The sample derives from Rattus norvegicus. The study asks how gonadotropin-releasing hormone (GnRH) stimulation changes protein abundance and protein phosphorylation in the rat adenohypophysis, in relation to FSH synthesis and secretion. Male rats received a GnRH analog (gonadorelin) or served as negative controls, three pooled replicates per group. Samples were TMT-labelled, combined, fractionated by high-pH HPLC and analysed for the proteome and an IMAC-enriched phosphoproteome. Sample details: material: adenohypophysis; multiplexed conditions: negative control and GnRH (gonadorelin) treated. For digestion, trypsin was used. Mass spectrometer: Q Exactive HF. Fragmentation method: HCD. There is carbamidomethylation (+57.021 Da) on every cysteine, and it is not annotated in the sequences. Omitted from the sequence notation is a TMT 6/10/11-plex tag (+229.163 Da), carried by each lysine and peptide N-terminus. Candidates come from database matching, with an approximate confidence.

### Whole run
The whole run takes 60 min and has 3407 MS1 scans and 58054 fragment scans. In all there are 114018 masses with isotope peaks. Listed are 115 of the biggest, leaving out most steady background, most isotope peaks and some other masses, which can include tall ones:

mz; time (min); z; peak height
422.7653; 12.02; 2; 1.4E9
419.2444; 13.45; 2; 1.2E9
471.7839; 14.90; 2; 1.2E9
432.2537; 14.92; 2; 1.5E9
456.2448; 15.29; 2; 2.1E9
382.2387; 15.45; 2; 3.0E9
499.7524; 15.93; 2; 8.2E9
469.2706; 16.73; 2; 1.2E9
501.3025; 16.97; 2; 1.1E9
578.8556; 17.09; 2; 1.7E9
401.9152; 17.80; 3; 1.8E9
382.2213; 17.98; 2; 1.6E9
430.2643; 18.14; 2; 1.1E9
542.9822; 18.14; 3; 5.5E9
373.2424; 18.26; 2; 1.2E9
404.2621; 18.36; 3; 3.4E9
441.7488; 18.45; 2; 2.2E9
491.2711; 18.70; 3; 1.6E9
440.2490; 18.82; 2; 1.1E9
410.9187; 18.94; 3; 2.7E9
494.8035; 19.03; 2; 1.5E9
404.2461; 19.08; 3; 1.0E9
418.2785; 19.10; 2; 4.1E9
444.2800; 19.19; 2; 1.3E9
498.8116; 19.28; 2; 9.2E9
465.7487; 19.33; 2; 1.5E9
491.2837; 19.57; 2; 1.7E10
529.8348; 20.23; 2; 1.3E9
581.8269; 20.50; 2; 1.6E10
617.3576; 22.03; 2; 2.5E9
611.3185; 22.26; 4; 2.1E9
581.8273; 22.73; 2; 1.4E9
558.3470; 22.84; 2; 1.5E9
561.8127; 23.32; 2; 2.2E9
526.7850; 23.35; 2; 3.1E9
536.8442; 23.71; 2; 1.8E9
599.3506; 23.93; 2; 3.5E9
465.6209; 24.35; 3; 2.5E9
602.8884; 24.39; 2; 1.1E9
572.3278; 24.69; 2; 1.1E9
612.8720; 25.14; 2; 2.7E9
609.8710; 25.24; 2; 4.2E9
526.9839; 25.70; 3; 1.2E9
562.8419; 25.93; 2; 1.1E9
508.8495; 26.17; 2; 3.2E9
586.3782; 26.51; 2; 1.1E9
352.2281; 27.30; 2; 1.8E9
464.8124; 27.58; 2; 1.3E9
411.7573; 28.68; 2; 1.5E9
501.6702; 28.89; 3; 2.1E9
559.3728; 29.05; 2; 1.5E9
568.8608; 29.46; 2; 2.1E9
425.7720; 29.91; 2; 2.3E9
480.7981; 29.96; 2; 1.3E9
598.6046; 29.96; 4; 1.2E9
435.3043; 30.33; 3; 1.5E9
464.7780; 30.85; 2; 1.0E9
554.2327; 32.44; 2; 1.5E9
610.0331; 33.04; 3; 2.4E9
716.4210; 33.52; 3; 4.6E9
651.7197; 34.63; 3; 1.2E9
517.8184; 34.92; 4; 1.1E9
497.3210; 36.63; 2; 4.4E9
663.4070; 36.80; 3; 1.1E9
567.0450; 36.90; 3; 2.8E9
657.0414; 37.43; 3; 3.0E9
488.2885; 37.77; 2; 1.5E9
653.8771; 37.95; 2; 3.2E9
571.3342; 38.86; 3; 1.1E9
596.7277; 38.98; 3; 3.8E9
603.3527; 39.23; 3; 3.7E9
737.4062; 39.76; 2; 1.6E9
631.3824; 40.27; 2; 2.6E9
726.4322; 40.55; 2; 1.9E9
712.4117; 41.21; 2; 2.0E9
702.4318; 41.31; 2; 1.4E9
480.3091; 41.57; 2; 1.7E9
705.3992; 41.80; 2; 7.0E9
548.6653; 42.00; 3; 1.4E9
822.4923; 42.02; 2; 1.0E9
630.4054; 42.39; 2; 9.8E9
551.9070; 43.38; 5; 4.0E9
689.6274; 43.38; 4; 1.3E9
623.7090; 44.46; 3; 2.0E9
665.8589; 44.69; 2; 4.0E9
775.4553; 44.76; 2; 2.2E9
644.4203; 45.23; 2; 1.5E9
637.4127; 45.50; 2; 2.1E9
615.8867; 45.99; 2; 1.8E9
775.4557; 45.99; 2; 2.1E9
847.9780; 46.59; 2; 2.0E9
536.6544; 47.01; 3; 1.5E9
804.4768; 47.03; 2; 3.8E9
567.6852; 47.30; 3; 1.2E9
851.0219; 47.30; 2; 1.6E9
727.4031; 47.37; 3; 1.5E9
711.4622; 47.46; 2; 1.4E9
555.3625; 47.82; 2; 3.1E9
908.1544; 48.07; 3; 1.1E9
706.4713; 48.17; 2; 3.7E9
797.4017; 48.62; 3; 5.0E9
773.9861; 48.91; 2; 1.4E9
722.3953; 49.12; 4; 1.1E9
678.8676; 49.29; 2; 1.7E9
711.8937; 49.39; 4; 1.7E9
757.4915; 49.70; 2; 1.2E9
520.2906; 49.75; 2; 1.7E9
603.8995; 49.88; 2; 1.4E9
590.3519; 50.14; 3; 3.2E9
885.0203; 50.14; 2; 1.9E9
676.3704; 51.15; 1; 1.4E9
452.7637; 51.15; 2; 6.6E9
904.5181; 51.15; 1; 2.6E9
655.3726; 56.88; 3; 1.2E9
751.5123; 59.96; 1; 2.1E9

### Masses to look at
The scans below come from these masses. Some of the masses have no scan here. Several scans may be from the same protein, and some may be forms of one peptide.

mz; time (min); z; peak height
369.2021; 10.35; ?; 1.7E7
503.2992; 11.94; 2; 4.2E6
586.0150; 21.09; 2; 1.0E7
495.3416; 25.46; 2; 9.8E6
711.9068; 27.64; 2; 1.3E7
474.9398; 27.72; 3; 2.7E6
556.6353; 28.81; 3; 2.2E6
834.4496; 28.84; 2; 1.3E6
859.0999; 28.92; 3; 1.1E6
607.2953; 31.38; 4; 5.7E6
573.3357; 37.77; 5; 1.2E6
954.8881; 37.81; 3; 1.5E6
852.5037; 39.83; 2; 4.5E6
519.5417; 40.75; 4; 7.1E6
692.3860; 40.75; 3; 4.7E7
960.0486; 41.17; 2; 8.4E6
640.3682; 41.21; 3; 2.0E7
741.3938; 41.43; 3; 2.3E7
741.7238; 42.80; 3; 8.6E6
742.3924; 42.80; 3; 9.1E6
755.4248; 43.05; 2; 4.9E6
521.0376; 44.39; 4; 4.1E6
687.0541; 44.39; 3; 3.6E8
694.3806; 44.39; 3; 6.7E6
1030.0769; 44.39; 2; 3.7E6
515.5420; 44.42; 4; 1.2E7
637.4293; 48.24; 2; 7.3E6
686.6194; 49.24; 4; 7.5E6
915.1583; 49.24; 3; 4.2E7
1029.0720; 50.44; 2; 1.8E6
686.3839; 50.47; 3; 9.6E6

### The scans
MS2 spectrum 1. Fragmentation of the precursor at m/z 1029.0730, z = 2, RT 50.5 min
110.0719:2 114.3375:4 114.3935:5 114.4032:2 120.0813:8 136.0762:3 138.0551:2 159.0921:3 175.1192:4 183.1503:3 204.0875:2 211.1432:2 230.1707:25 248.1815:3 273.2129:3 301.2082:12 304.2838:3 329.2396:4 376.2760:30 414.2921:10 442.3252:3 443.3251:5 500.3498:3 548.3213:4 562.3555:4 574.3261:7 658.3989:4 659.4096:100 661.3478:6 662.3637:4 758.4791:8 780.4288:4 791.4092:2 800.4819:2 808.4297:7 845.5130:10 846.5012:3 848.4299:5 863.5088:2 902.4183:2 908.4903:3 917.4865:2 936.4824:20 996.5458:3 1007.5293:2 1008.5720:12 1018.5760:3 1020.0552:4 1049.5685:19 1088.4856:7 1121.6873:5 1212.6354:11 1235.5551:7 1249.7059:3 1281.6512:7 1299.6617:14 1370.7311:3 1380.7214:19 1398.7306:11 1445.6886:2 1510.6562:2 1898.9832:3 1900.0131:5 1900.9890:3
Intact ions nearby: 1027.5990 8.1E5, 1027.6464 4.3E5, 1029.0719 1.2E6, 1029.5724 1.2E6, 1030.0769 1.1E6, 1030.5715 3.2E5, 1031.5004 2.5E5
Top candidate: ALCSFQIYSVPWK
Posterior probability: 99%
From: Cystatin-C (Cst3, P14841)
Fragment assignments:
376.28: y1
562.36: y2
659.41: y3
758.48: y4
845.51: y5
1008.57: y6
1249.71: y8
301.21: b1
414.29: b2
574.33: b3
808.43: b5
936.48: b6
1049.57: b7
1212.64: b8
1299.66: b9
1398.73: b10
1281.65: b9-H2O
1380.72: b10-H2O
273.21: a1
780.43: a5
908.49: a6
1370.73: a10
1020.06: parent-H2O^2+
120.08: Imm-F
136.08: Imm-Y
159.09: Imm-W
230.17: intact tag

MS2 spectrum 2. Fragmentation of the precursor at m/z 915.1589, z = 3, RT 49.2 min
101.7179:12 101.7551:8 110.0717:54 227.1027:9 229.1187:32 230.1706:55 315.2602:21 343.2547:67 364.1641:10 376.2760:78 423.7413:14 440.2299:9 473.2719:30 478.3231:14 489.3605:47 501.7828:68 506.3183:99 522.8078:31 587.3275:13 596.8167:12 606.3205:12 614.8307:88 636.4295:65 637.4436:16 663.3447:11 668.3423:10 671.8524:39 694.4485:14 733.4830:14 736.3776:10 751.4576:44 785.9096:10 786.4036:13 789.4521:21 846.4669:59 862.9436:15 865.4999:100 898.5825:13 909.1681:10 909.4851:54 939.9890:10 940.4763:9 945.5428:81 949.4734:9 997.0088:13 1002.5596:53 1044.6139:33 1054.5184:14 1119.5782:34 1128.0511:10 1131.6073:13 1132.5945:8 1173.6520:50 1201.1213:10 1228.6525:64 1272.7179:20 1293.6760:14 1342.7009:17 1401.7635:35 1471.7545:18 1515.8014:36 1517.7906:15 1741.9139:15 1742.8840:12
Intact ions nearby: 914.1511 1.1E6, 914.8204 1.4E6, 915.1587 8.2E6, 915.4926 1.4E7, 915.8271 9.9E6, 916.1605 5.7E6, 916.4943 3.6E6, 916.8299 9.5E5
Top candidate: LYPWGVVEVENPEHNDFLK
Posterior probability: 99%
From: Septin-2 (Septin2, Q91Y81)
Fragment assignments:
376.28: y1
489.36: y2
636.43: y3
751.46: y4
865.50: y5
1002.56: y6
501.78: y6^2+
1131.61: y7
1228.65: y8
614.83: y8^2+
1342.70: y9
671.85: y9^2+
1471.75: y10
736.38: y10^2+
785.91: y11^2+
1119.58: y17^2+
343.25: b1
506.32: b2
789.45: b4
846.47: b5
945.54: b6
1044.61: b7
1173.65: b8
1272.72: b9
1401.76: b10
1515.80: b11
1741.91: b13
939.99: b14^2+
997.01: b15^2+
1054.52: b16^2+
1128.05: b17^2+
606.32: y8-NH3^2+
663.34: y9-NH3^2+
315.26: a1
478.32: a2
909.49: parent-NH3^3+
227.10: int PE
229.12: int VE
364.16: int PEH
440.23: int PWGV
668.34: int PWGVVE
110.07: Imm-H
230.17: intact tag

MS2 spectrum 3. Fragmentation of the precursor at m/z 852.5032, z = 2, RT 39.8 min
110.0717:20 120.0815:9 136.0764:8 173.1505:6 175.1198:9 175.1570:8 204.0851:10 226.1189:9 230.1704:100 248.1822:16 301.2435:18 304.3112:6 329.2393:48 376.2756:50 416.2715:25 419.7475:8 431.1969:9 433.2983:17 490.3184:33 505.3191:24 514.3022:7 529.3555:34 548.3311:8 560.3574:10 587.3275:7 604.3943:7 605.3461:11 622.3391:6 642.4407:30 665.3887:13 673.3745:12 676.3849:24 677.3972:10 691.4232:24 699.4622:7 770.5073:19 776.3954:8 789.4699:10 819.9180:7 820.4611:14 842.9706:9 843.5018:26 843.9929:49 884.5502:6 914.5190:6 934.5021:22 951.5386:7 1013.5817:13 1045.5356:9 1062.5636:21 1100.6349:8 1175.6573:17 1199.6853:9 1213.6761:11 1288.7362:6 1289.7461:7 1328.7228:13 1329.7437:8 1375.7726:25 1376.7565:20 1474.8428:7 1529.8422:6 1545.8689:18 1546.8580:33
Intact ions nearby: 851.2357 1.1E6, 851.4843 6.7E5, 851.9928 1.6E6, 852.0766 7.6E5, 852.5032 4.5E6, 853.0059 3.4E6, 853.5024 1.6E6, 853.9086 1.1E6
Top candidate: VSLLQNESVEK
Posterior probability: 99%
From: TNF receptor-associated factor (Traf3, A0A0G2K7X2)
Fragment assignments:
376.28: y1
505.32: y2
604.39: y3
691.42: y4
820.46: y5
934.50: y6
1062.56: y7
1175.66: y8
1288.74: y9
1375.77: y10
329.24: b1
416.27: b2
529.36: b3
642.44: b4
770.51: b5
884.55: b6
1013.58: b7
1100.63: b8
1199.69: b9
1328.72: b10
1045.54: y7-NH3
301.24: a1
843.50: parent-H2O^2+
843.99: parent-NH3^2+
230.17: intact tag
1289.75: y9 13C

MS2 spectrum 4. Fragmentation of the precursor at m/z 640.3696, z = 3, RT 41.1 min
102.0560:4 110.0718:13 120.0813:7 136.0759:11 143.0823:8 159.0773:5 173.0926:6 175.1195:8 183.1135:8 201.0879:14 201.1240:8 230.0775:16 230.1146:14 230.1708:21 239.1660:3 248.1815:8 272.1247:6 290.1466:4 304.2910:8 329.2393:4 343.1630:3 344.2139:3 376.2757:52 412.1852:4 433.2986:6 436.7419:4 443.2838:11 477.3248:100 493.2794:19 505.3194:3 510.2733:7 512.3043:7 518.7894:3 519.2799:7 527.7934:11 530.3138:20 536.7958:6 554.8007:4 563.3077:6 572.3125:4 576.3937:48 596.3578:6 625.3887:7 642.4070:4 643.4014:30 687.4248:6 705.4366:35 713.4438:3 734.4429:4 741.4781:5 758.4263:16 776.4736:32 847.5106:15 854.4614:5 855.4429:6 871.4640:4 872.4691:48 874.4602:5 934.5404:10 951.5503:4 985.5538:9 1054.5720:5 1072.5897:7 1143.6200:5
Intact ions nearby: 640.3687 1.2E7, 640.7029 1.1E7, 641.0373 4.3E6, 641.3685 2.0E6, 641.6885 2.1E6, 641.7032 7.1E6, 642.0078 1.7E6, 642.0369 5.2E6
Top candidate: NVSLN(deam)NLSAAEVTK
Posterior probability: 98%
From: NADH dehydrogenase [ubiquinone] 1 alpha subcomplex subunit 2 (Ndufa2, D3ZS58)
Fragment assignments:
376.28: y1
477.32: y2
239.17: y2^2+
576.39: y3
705.44: y4
776.47: y5
847.51: y6
934.54: y7
344.21: b1
443.28: b2
530.31: b3
643.40: b4
758.43: b5
872.47: b6
985.55: b7
1072.59: b8
1143.62: b9
687.42: y4-H2O
512.30: b3-H2O
625.39: b4-H2O
854.46: b6-H2O
855.44: b6-NH3
1054.57: b8-H2O
143.08: int AA
159.08: int SA
173.09: int AE-CO
183.11: int SL-H2O
201.09: int AE
201.12: int SL
230.08: int N(deam)N
230.11: int SAA
272.12: int AAE
343.16: int LN(deam)N
102.06: Imm-E
230.17: intact tag

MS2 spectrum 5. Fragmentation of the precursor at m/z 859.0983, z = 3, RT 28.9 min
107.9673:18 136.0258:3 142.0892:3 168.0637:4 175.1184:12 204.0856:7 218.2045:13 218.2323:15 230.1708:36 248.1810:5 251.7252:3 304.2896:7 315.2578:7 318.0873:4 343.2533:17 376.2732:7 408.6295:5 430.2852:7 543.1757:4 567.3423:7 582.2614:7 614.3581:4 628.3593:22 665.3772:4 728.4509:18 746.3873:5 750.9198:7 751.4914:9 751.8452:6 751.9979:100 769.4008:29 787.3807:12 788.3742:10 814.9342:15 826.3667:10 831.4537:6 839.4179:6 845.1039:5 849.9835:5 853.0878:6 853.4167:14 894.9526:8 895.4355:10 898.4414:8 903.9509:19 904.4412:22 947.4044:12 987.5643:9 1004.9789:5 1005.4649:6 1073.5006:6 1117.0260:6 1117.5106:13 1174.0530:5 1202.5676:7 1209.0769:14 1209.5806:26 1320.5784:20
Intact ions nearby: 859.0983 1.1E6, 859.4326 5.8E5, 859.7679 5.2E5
Top candidate: LSHSDEKPFECPICNQR
Posterior probability: 99%
From: Vascular endothelial zinc finger 1 (Vezf1, A0A8I5ZLS0)
Fragment assignments:
175.12: y1
787.38: y6
947.40: y7
1320.58: y10
839.42: y11^2+
903.95: y12^2+
1004.98: y14^2+
1073.50: y15^2+
1117.03: y16^2+
343.25: b1
430.29: b2
567.34: b3
769.40: b5
898.44: b6
628.36: b7^2+
814.93: b10^2+
894.95: b11^2+
895.44: y12-NH3^2+
315.26: a1
853.09: parent-H2O^3+
853.42: parent-NH3^3+
230.17: intact tag

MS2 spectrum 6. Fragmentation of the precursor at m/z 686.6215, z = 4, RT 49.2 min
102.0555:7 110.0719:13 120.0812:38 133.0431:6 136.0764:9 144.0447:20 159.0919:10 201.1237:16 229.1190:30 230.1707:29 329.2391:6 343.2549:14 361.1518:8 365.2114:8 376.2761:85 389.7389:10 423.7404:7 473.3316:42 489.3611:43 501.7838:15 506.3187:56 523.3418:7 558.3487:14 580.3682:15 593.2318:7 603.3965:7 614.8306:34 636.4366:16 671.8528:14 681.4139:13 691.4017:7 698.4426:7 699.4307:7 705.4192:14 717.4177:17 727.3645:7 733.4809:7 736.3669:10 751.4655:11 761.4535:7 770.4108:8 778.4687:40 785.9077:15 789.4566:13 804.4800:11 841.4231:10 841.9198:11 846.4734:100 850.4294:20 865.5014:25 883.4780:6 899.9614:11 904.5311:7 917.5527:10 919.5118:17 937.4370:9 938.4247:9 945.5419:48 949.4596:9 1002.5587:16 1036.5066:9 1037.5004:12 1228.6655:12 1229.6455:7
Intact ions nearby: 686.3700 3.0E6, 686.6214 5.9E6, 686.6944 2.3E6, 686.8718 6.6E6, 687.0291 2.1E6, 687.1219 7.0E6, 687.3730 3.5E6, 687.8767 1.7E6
The same neutral mass as scan 2, in a different charge state and at about the same time. Recurring here: that scan's y2, y5, y6, y6^2+, y8, y8^2+, y9^2+ and y11^2+.
Top candidate: LYPWGVVEVENPEHNDFLK
Posterior probability: 99%
From: Septin-2 (Septin2, Q91Y81)
Fragment assignments:
376.28: y1
489.36: y2
865.50: y5
1002.56: y6
501.78: y6^2+
1228.67: y8
614.83: y8^2+
671.85: y9^2+
785.91: y11^2+
850.43: y12^2+
899.96: y13^2+
343.25: b1
506.32: b2
789.46: b4
846.47: b5
945.54: b6
727.36: y10-H2O^2+
841.42: y12-H2O^2+
841.92: y12-NH3^2+
761.45: a4
917.55: a6
201.12: int VE-CO
229.12: int VE
593.23: int PEHND
102.06: Imm-E
110.07: Imm-H
120.08: Imm-F
136.08: Imm-Y
159.09: Imm-W
230.17: intact tag

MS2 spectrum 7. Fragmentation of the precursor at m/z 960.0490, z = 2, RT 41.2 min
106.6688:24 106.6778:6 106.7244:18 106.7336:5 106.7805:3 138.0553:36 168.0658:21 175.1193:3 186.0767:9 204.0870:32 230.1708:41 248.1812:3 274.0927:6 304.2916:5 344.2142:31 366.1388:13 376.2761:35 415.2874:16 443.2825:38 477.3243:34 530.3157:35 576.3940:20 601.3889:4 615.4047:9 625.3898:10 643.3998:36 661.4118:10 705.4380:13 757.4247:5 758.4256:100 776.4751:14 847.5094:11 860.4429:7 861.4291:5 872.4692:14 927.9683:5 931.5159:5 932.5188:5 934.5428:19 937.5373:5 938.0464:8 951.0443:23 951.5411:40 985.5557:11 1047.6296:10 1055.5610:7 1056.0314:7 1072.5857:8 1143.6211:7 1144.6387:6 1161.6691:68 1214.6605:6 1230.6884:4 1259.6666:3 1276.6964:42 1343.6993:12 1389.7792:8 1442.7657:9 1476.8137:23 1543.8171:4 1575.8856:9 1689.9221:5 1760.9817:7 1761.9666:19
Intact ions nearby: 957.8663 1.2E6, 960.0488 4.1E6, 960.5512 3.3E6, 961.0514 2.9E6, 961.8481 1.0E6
The same neutral mass as scan 4, at another charge and at about the same time. Shared peaks include scan 4's b9, y1, y2, y3, y4, y5, y6 and y7.
Top candidate: NVSLN(deam)NLSAAEVTK
Posterior probability: 99%
From: NADH dehydrogenase [ubiquinone] 1 alpha subcomplex subunit 2 (Ndufa2, D3ZS58)
Fragment assignments:
376.28: y1
477.32: y2
576.39: y3
705.44: y4
776.48: y5
847.51: y6
934.54: y7
1047.63: y8
1161.67: y9
1276.70: y10
1389.78: y11
1476.81: y12
1575.89: y13
344.21: b1
443.28: b2
530.32: b3
643.40: b4
758.43: b5
872.47: b6
985.56: b7
1072.59: b8
1143.62: b9
1214.66: b10
1343.70: b11
1442.77: b12
1543.82: b13
1144.64: y9-NH3
1259.67: y10-NH3
625.39: b4-H2O
1055.56: b8-NH3
415.29: a2
615.40: a4
951.04: parent-H2O^2+
951.54: parent-NH3^2+
230.17: intact tag

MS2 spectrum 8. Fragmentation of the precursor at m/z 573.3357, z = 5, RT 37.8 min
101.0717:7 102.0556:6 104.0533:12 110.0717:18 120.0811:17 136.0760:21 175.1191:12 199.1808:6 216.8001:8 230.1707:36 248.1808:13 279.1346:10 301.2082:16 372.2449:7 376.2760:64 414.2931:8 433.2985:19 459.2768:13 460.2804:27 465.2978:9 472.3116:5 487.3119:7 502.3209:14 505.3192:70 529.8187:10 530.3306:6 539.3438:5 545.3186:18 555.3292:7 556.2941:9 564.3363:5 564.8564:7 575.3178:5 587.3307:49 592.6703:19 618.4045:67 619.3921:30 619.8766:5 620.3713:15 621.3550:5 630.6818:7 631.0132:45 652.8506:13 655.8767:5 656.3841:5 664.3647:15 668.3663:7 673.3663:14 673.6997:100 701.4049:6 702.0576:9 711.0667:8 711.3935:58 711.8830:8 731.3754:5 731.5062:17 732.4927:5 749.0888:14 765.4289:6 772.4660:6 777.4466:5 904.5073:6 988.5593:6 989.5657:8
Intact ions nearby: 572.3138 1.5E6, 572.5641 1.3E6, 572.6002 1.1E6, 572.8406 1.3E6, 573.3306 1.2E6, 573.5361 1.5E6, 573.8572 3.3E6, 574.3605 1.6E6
Top candidate: KVENEDMNKDQILLEK
Posterior probability: 99%
From: Septin-2 (Septin2, Q91Y81)
Fragment assignments:
376.28: y1
505.32: y2
618.40: y3
465.30: b4^2+
529.82: b5^2+
587.33: b6^2+
652.85: b7^2+
592.67: b9^3+
631.01: b10^3+
673.70: b11^3+
711.39: b12^3+
749.09: b13^3+
487.31: y2-H2O
472.31: int NK
101.07: Imm-Q
102.06: Imm-E
104.05: Imm-M
230.17: intact tag

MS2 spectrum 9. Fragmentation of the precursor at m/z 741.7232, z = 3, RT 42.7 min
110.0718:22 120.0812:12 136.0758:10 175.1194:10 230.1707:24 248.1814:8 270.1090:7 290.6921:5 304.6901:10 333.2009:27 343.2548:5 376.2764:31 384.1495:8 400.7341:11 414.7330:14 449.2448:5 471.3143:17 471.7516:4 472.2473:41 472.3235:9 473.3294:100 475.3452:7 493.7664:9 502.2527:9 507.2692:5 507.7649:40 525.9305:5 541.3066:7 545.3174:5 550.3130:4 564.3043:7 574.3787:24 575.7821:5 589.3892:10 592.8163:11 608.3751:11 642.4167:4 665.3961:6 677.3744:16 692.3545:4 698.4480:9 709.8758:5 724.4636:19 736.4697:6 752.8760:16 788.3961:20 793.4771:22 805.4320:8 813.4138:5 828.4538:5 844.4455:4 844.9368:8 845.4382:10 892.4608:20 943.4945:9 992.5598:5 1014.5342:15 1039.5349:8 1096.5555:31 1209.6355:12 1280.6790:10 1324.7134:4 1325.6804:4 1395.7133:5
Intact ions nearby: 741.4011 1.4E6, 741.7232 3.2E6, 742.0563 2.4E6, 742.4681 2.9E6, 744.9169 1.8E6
Top candidate: LQHGYN(deam)AIGFSQGGQFLR
Posterior probability: 99%
From: Palmitoyl-protein thioesterase 1 (Ppt1, P45479)
Fragment assignments:
175.12: y1
677.37: y6
805.43: y7
892.46: y8
1039.53: y9
1096.56: y10
1209.64: y11
1280.68: y12
1395.71: y13
343.25: b1
471.31: b2
608.38: b3
304.69: b3^2+
665.40: b4
333.20: b4^2+
828.45: b5
414.73: b5^2+
943.49: b6
472.25: b6^2+
1014.53: b7
507.76: b7^2+
564.30: b8^2+
592.82: b9^2+
709.88: b11^2+
545.32: y4-H2O
110.07: Imm-H
120.08: Imm-F
136.08: Imm-Y
230.17: intact tag

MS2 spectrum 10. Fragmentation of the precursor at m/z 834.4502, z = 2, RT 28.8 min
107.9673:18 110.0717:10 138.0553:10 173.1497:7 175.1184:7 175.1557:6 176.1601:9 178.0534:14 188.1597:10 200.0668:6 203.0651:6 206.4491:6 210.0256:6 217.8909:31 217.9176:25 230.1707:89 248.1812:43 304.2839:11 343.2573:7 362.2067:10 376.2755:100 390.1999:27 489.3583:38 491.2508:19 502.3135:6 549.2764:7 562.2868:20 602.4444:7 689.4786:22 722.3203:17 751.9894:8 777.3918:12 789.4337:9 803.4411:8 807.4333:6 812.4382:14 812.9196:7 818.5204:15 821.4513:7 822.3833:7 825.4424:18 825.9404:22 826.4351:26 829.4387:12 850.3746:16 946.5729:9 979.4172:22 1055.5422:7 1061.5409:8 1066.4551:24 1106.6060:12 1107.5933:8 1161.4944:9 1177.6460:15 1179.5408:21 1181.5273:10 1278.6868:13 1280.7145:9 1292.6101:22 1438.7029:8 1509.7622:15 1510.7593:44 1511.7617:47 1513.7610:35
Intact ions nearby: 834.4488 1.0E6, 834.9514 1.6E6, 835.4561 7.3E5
Top candidate: CTACQESIIK
Posterior probability: 99%
From: TNF receptor-associated factor (Traf3, A0A0G2K7X2)
Fragment assignments:
376.28: y1
489.36: y2
602.44: y3
689.48: y4
818.52: y5
946.57: y6
1106.61: y7
1177.65: y8
1278.69: y9
390.20: b1
491.25: b2
562.29: b3
722.32: b4
850.37: b5
979.42: b6
1066.46: b7
1179.54: b8
1292.61: b9
362.21: a1
822.38: a5
825.44: parent-H2O^2+
825.94: parent-NH3^2+
230.17: intact tag
826.44: parent-NH3^2+ 13C

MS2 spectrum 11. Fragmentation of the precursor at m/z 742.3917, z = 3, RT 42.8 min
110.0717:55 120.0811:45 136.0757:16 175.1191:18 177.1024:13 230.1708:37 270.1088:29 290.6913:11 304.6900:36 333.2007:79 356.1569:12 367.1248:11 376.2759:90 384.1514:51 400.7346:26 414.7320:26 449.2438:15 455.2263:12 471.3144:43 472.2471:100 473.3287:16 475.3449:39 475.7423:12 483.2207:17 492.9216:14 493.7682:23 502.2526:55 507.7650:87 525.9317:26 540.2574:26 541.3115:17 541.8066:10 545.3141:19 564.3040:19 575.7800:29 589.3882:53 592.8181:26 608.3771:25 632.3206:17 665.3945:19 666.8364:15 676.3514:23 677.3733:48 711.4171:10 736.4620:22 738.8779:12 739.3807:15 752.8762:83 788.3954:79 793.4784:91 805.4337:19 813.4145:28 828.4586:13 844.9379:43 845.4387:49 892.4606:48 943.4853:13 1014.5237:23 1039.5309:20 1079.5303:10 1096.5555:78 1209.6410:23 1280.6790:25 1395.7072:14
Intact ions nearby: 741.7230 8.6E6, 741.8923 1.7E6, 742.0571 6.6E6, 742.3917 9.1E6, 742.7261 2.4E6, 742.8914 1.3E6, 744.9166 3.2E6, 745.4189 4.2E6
Top candidate: LQHGYN(deam)AIGFSQGGQFLR with an M+2 precursor
Posterior probability: 90%
From: Palmitoyl-protein thioesterase 1 (Ppt1, P45479)
Fragment assignments:
175.12: y1
677.37: y6
805.43: y7
892.46: y8
1039.53: y9
1096.56: y10
1209.64: y11
1280.68: y12
1395.71: y13
471.31: b2
608.38: b3
304.69: b3^2+
665.39: b4
333.20: b4^2+
828.46: b5
414.73: b5^2+
943.49: b6
472.25: b6^2+
1014.52: b7
507.77: b7^2+
564.30: b8^2+
592.82: b9^2+
1079.53: y10-NH3
110.07: Imm-H
120.08: Imm-F
136.08: Imm-Y
230.17: intact tag

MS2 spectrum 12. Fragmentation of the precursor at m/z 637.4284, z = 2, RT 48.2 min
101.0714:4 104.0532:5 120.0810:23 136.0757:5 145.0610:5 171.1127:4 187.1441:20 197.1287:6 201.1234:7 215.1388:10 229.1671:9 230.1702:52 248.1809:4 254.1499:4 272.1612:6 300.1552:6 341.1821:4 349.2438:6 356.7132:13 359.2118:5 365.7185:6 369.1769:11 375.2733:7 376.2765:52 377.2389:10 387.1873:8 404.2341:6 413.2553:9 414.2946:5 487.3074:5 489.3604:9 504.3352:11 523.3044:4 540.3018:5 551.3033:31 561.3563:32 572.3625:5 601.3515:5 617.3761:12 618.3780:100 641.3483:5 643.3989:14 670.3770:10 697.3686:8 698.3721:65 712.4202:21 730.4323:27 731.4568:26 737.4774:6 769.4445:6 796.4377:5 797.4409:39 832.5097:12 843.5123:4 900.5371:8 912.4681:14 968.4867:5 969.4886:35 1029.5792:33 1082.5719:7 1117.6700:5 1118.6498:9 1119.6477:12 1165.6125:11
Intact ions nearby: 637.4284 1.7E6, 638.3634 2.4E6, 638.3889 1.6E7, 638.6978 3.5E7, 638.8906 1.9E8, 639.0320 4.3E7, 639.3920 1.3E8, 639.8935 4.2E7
Top candidate: ELLSIIK
Posterior probability: 35%
Runners-up: ELISIIK (prob. 35%); EIISLLK (prob. 5%); ELLSLLK (prob. 5%)
I/L variants: identical fragment masses.
From: Nucleolar protein 11 (Nol11, A0A0G2K1A9) (or a close relative), if the peptide is right
Fragment assignments (top candidate):
376.28: y1
489.36: y2
359.21: b1
230.17: intact tag

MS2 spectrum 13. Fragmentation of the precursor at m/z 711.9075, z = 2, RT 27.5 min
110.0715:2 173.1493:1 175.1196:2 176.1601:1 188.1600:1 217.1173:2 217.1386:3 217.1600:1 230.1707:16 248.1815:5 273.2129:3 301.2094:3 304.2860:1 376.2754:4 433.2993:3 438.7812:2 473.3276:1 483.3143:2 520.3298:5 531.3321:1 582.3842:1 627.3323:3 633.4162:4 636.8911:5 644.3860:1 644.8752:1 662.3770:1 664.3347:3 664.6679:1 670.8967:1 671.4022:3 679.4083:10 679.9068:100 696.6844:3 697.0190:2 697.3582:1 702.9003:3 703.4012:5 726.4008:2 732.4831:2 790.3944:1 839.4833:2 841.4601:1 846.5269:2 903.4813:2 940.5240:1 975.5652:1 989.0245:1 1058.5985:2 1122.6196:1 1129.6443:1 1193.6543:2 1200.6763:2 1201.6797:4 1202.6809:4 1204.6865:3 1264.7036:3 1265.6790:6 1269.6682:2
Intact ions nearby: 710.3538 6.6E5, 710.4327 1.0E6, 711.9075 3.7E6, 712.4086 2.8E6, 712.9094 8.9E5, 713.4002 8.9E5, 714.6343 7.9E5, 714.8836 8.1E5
Top candidate: AM(ox)ENVLSGK
Posterior probability: 99%
From: NADH dehydrogenase [ubiquinone] 1 alpha subcomplex subunit 2 (Ndufa2, D3ZS58)
Fragment assignments:
376.28: y1
433.30: y2
520.33: y3
633.42: y4
732.48: y5
846.53: y6
975.57: y7
1122.62: y8
301.21: b1
790.39: b5
903.48: b6
627.33: b4-CH4SO
726.40: b5-CH4SO
839.48: b6-CH4SO
273.21: a1
679.91: parent-CH4SO^2+
702.90: parent-H2O^2+
703.40: parent-NH3^2+
230.17: intact tag

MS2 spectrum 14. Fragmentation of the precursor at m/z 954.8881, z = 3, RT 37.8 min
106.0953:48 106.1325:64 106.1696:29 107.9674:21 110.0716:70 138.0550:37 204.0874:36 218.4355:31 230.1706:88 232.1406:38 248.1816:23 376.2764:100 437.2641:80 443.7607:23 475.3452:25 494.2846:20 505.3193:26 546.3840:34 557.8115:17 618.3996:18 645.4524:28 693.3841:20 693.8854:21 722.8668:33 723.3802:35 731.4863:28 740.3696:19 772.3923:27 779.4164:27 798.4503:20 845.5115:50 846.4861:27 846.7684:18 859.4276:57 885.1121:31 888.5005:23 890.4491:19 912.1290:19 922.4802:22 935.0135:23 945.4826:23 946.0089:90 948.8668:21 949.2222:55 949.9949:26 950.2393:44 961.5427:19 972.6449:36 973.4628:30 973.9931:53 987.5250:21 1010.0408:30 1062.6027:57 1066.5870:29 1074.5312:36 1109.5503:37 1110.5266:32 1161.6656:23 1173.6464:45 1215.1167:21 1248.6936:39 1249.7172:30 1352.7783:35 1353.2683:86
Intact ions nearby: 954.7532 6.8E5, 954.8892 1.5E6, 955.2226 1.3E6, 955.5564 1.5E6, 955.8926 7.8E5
Same neutral mass as scan 8, at another charge and at about the same time. Recurring here: that scan's y1, y2 and y3.
Top candidate: KVENEDMNKDQILLEK
Posterior probability: 99%
From: Septin-2 (Septin2, Q91Y81)
Fragment assignments:
376.28: y1
505.32: y2
618.40: y3
731.49: y4
972.64: y6
845.51: y10^2+
1173.65: b6
888.50: b9^2+
946.01: b10^2+
1010.04: b11^2+
1066.59: b12^2+
948.87: parent-H2O^3+
949.22: parent-NH3^3+
230.17: intact tag

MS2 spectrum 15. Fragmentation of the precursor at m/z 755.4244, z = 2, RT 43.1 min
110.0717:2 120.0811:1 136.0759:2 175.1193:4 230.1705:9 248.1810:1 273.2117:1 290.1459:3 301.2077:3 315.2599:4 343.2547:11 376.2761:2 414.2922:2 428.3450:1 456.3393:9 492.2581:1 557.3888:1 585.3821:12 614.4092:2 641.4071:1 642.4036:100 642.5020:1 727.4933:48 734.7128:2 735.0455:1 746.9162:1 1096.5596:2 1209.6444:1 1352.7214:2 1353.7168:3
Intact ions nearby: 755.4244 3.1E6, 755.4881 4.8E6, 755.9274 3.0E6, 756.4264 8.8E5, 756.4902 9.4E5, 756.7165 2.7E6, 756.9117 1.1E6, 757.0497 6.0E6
Relative to scan 9, this peptide measures about 713.31 Da lighter. Recurring here: scan 9's y1, y10 and y11.
Top candidate: AIGFSQGGQFLR
Posterior probability: 70%
From: Palmitoyl-protein thioesterase 1 (Ppt1, P45479), if the peptide is right
Fragment assignments:
175.12: y1
1096.56: y10
1209.64: y11
301.21: b1
414.29: b2
273.21: a1
746.92: parent-NH3^2+
120.08: Imm-F
230.17: intact tag

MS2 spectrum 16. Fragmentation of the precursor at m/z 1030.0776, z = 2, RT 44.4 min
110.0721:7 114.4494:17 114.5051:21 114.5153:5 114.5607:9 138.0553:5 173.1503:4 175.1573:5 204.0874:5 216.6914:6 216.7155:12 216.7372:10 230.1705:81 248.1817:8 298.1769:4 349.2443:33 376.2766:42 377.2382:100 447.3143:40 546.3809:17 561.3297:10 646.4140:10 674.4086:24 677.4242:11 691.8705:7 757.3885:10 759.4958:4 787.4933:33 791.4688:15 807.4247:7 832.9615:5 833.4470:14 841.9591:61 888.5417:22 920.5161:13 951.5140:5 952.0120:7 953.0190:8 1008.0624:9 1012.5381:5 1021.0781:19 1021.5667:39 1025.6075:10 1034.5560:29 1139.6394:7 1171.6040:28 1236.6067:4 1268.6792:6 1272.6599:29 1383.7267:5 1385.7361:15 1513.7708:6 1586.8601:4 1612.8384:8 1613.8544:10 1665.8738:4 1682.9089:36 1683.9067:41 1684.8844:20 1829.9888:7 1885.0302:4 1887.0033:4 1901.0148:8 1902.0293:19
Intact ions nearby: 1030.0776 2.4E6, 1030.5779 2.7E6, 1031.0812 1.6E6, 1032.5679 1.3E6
Top candidate: FPSLLTHNENMVAK
Posterior probability: 99%
From: Large ribosomal subunit protein uL1 (Rpl10a, P62907)
Fragment assignments:
376.28: y1
447.31: y2
546.38: y3
677.42: y4
791.47: y5
920.52: y6
1034.56: y7
1171.60: y8
1272.66: y9
1385.74: y10
1682.91: y13
841.96: y13^2+
377.24: b1
561.33: b3
674.41: b4
787.49: b5
888.54: b6
1025.61: b7
1139.64: b8
1268.68: b9
691.87: b10^2+
1513.77: b11
757.39: b11^2+
1612.84: b12
832.96: y13-H2O^2+
1665.87: b13-H2O
833.45: b13-H2O^2+
349.24: a1
646.41: a4
759.50: a5
1021.08: parent-H2O^2+
1021.57: parent-NH3^2+
298.18: int PSL
110.07: Imm-H
230.17: intact tag
1613.85: b12 13C
1683.91: y13 13C

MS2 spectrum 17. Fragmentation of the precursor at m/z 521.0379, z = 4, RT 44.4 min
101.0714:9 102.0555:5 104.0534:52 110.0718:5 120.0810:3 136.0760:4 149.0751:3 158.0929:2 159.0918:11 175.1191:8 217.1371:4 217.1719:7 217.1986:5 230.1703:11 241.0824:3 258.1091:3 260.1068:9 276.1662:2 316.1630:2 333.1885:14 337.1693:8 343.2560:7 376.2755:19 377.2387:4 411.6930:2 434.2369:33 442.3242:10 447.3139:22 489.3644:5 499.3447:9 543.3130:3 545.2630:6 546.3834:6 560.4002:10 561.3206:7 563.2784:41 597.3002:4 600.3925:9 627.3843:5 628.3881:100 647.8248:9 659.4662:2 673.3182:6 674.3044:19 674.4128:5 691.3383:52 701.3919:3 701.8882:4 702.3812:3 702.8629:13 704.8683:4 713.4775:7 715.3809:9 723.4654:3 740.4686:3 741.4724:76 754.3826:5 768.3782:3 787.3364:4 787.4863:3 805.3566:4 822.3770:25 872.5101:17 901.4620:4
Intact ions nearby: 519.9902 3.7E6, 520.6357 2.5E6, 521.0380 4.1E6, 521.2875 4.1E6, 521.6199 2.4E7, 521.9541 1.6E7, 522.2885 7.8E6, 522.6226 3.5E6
Against scan 16, the neutral mass is about 21.98 Da heavier. The peaks in common include that scan's b1, b3, b4, b5, y1, y2 and y3. Moved by the same mass, divided by the ion's charge: scan 16's b10^2+ to 702.86, b11^2+ to 768.38.
Top candidate: FPSLLTHNENMVAK + a sodium ion in place of a proton (+21.982 Da) (site open)
Posterior probability: 90%
From: Large ribosomal subunit protein uL1 (Rpl10a, P62907)
Fragment assignments:
376.28: y1
447.31: y2
546.38: y3
597.30: y8^2+
647.82: y9^2+
377.24: b1
561.32: b3
674.41: b4
787.49: b5
702.86: b10^2+
768.38: b11^2+
543.31: b3-H2O
104.05: Imm-M
110.07: Imm-H
120.08: Imm-F
230.17: intact tag

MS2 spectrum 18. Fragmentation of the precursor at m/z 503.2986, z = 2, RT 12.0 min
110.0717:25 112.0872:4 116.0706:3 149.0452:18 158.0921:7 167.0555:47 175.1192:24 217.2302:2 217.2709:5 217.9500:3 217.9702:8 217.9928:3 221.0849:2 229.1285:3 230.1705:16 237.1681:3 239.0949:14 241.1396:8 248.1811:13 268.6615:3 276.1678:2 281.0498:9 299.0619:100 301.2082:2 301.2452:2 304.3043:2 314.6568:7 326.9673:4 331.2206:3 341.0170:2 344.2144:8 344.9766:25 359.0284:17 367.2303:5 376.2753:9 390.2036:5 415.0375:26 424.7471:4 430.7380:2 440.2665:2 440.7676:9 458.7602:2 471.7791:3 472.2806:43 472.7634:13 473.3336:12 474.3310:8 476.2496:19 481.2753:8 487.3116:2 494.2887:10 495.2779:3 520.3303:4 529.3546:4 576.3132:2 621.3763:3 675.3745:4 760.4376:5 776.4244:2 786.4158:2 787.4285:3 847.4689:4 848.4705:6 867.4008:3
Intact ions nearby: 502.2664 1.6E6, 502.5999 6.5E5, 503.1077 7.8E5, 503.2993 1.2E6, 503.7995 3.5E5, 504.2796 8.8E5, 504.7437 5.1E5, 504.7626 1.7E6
Top candidate: TVVSGSAR
Posterior probability: 90%
From: Nucleolar protein 11 (Nol11, A0A0G2K1A9)
Fragment assignments:
175.12: y1
390.20: y4
576.31: y6
675.37: y7
331.22: b1
529.35: b3
760.44: b6
158.09: y1-NH3
229.13: y2-NH3
494.29: parent-H2O^2+
112.09: Imm-R-NH3
230.17: intact tag

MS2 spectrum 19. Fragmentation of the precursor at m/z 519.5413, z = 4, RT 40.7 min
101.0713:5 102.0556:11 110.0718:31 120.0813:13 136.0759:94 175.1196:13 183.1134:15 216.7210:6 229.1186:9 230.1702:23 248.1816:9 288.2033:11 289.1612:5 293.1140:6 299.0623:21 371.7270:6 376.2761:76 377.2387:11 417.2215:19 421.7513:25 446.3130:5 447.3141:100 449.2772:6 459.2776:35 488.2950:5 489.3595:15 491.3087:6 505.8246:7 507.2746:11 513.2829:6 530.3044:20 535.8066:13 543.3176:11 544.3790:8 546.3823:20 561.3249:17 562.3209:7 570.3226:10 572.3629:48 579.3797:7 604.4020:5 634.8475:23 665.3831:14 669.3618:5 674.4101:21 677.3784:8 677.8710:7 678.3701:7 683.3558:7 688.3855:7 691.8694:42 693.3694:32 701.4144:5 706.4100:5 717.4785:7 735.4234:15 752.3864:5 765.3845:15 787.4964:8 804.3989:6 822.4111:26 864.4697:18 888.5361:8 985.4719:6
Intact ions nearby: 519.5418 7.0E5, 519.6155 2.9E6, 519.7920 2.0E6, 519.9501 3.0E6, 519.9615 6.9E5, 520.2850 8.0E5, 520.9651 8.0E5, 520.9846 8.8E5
Compared with scan 16, this peptide measures about 16.00 Da heavier. Recurring here: that scan's b3, b4, b5, b6, b10^2+, y1, y2 and y3. Moved by the same mass, divided by the ion's charge: scan 16's b11^2+ to 765.38.
Top candidate: FPSLLTHNENM(ox)VAK
Posterior probability: 99%
From: Large ribosomal subunit protein uL1 (Rpl10a, P62907)
Fragment assignments:
376.28: y1
447.31: y2
546.38: y3
377.24: b1
561.32: b3
674.41: b4
787.50: b5
888.54: b6
570.32: b8^2+
634.85: b9^2+
691.87: b10^2+
765.38: b11^2+
543.32: b3-H2O
683.36: b10-NH3^2+
102.06: Imm-E
110.07: Imm-H
120.08: Imm-F
230.17: intact tag

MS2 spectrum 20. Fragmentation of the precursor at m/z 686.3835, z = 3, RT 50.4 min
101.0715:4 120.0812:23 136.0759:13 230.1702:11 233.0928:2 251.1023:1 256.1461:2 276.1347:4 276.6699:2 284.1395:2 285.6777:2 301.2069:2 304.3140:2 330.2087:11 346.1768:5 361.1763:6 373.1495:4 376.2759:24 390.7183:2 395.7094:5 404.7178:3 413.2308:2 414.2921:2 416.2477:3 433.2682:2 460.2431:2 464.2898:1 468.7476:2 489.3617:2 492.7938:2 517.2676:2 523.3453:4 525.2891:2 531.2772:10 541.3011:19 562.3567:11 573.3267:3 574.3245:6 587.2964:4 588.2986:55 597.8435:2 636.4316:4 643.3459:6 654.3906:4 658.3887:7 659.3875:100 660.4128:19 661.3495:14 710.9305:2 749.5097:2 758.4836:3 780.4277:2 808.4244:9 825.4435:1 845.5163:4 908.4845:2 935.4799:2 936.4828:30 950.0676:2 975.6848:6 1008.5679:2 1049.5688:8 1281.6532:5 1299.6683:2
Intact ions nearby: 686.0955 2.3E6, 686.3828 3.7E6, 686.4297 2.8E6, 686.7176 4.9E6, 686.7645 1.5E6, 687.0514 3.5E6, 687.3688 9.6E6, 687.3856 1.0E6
The same neutral mass as scan 1, in a different charge state and at about the same time. The peaks in common include that scan's b6, b7, b9, y1, y2, y4, y5 and y6.
Top candidate: ALCSFQIYSVPWK
Posterior probability: 99%
From: Cystatin-C (Cst3, P14841)
Fragment assignments:
376.28: y1
562.36: y2
330.21: y3^2+
758.48: y4
845.52: y5
1008.57: y6
301.21: b1
414.29: b2
574.32: b3
661.35: b4
808.42: b5
936.48: b6
1049.57: b7
1299.67: b9
643.35: b4-H2O
1281.65: b9-H2O
780.43: a5
908.48: a6
101.07: Imm-Q
120.08: Imm-F
136.08: Imm-Y
230.17: intact tag

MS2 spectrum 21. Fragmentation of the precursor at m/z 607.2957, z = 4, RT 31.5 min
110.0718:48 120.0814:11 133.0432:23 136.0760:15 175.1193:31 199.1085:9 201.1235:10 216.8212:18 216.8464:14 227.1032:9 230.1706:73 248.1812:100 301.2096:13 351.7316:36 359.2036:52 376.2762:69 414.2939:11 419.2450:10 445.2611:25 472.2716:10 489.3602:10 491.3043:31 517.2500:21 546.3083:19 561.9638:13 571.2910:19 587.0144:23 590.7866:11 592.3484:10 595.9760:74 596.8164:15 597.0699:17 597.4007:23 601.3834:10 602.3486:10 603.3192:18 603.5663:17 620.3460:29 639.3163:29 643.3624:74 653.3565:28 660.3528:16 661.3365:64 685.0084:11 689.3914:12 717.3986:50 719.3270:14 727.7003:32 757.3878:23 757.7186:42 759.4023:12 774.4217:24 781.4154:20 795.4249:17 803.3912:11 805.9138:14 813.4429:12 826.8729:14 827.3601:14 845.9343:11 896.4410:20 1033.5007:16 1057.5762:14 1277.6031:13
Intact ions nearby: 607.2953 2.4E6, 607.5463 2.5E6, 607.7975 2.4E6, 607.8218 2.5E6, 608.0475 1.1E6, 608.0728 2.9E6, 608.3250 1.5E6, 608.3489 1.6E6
Top candidate: SQTN(deam)LTNCPFHDQPHLMR
Posterior probability: 95%
From: Cystatin-C (Cst3, P14841)
Fragment assignments:
175.12: y1
419.25: y3
653.36: y5
781.42: y6
896.44: y7
1033.50: y8
517.25: y8^2+
590.79: y9^2+
639.32: y10^2+
719.33: y11^2+
826.87: y13^2+
445.26: b2
546.31: b3
661.34: b4
774.42: b5
757.39: b5-NH3
110.07: Imm-H
120.08: Imm-F
133.04: Imm-C(cam)
230.17: intact tag

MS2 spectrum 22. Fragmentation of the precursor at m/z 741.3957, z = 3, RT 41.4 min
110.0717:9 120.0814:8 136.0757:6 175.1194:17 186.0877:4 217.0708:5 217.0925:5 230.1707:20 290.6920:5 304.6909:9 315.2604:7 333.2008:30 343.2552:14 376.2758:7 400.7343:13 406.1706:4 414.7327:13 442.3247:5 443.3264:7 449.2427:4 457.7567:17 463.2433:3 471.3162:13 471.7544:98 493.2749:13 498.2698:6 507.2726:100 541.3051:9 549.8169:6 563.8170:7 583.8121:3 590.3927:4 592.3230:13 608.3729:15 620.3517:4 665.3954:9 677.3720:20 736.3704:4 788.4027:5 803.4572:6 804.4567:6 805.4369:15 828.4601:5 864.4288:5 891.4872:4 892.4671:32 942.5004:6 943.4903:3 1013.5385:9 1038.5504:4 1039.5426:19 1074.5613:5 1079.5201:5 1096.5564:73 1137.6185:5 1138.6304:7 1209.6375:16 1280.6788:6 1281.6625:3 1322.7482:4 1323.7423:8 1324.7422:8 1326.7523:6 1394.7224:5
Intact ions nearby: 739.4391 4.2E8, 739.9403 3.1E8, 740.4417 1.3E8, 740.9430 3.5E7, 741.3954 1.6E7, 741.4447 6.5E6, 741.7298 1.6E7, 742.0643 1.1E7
Compared with scan 9, the neutral mass is about 0.98 Da lighter. Recurring here: that scan's y1, y6, y7, y8, y9, y10, y11 and y12. Moved by the same mass, divided by the ion's charge: scan 9's b6 to 942.50, b6^2+ to 471.75, b7 to 1013.54, b7^2+ to 507.27, b8^2+ to 563.82.
Top candidate: LQHGYNAIGFSQGGQFLR
Posterior probability: 99%
From: Palmitoyl-protein thioesterase 1 (Ppt1, P45479)
Fragment assignments:
175.12: y1
620.35: y5
677.37: y6
805.44: y7
892.47: y8
1039.54: y9
1096.56: y10
1209.64: y11
1280.68: y12
1394.72: y13
343.26: b1
471.32: b2
608.37: b3
304.69: b3^2+
665.40: b4
333.20: b4^2+
828.46: b5
414.73: b5^2+
942.50: b6
471.75: b6^2+
1013.54: b7
507.27: b7^2+
563.82: b8^2+
592.32: b9^2+
788.40: y7-NH3
1079.52: y10-NH3
463.24: b6-NH3^2+
498.27: b7-H2O^2+
583.81: b9-NH3^2+
315.26: a1
186.09: int NA
406.17: int GYNA
110.07: Imm-H
120.08: Imm-F
136.08: Imm-Y
230.17: intact tag

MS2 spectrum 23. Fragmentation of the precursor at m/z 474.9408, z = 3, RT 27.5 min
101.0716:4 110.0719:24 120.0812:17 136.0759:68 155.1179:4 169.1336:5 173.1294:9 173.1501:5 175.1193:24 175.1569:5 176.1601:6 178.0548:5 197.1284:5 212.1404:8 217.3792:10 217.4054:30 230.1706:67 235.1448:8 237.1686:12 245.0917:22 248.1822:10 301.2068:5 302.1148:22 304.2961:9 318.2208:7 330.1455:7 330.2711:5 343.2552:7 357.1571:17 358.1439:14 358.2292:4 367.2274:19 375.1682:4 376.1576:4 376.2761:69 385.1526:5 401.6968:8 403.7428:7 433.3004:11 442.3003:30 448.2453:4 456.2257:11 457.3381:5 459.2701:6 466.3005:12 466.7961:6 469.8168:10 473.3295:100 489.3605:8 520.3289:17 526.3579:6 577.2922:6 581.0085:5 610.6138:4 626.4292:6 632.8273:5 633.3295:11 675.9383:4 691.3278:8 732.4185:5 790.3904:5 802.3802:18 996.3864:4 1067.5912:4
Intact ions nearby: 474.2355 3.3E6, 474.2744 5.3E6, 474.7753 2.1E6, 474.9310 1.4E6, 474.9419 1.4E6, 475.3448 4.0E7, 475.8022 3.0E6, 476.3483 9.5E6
Same neutral mass as scan 13, in a different charge state and at about the same time. Recurring here: scan 13's b1, b5, y1, y2 and y3.
Top candidate: AM(ox)ENVLSGK
Posterior probability: 90%
From: NADH dehydrogenase [ubiquinone] 1 alpha subcomplex subunit 2 (Ndufa2, D3ZS58)
Fragment assignments:
376.28: y1
433.30: y2
520.33: y3
301.21: b1
448.25: b2
577.29: b3
691.33: b4
790.39: b5
358.23: y5-NH3^2+
230.17: intact tag

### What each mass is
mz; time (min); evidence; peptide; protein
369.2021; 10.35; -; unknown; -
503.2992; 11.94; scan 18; TVVSGSAR; Nol11
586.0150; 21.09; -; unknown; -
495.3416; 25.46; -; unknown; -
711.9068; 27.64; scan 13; AM(ox)ENVLSGK; Ndufa2
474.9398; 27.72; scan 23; AM(ox)ENVLSGK; Ndufa2
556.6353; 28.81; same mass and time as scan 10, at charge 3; CTACQESIIK; Traf3
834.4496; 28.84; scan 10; CTACQESIIK; Traf3
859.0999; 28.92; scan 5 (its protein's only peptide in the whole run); LSHSDEKPFECPICNQR; Vezf1 (rests on one peptide)
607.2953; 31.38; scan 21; SQTN(deam)LTNCPFHDQPHLMR; Cst3
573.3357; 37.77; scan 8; KVENEDMNKDQILLEK; Septin2
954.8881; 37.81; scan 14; KVENEDMNKDQILLEK; Septin2
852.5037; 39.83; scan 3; VSLLQNESVEK; Traf3
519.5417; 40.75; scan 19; FPSLLTHNENM(ox)VAK; Rpl10a
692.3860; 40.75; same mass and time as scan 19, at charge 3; FPSLLTHNENM(ox)VAK; Rpl10a
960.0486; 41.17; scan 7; NVSLN(deam)NLSAAEVTK; Ndufa2
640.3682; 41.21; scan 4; NVSLN(deam)NLSAAEVTK; Ndufa2
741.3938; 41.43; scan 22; LQHGYNAIGFSQGGQFLR; Ppt1
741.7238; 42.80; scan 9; LQHGYN(deam)AIGFSQGGQFLR; Ppt1
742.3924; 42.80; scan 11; LQHGYN(deam)AIGFSQGGQFLR with an M+2 precursor; Ppt1
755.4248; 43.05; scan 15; AIGFSQGGQFLR (uncertain); Ppt1, if the peptide is right
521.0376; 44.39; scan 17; FPSLLTHNENMVAK + a sodium ion in place of a proton (+21.982 Da) (site open); Rpl10a
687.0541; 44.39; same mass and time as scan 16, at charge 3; FPSLLTHNENMVAK; Rpl10a
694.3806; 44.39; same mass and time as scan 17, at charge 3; FPSLLTHNENMVAK with a sodium ion in place of a proton (+21.982 Da) (unlocalised); Rpl10a
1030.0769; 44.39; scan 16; FPSLLTHNENMVAK; Rpl10a
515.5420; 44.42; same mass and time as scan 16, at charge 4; FPSLLTHNENMVAK; Rpl10a
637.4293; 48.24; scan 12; ELLSIIK (only a guess); Nol11 (or a close relative), if the peptide is right
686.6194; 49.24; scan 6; LYPWGVVEVENPEHNDFLK; Septin2
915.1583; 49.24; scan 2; LYPWGVVEVENPEHNDFLK; Septin2
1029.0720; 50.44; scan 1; ALCSFQIYSVPWK; Cst3
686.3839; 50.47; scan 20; ALCSFQIYSVPWK; Cst3

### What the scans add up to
- Scans 1, 20 and 21: 2 peptides of Cystatin-C (Cst3, P14841). These scans cover residues 96-113 and 115-127 of its 140 residues.
- Scans 2, 6, 8 and 14: 2 peptides of Septin-2 (Septin2, Q91Y81). These scans cover residues 257-275 and 310-325 of its 361 residues.
- Scans 3 and 10: 2 peptides of TNF receptor-associated factor (Traf3, A0A0G2K7X2). These scans cover residues 130-139 and 316-326 of its 610 residues.
- Scans 4, 7, 13 and 23: 2 peptides of NADH dehydrogenase [ubiquinone] 1 alpha subcomplex subunit 2 (Ndufa2, D3ZS58). These scans cover residues 75-97 of its 98 residues.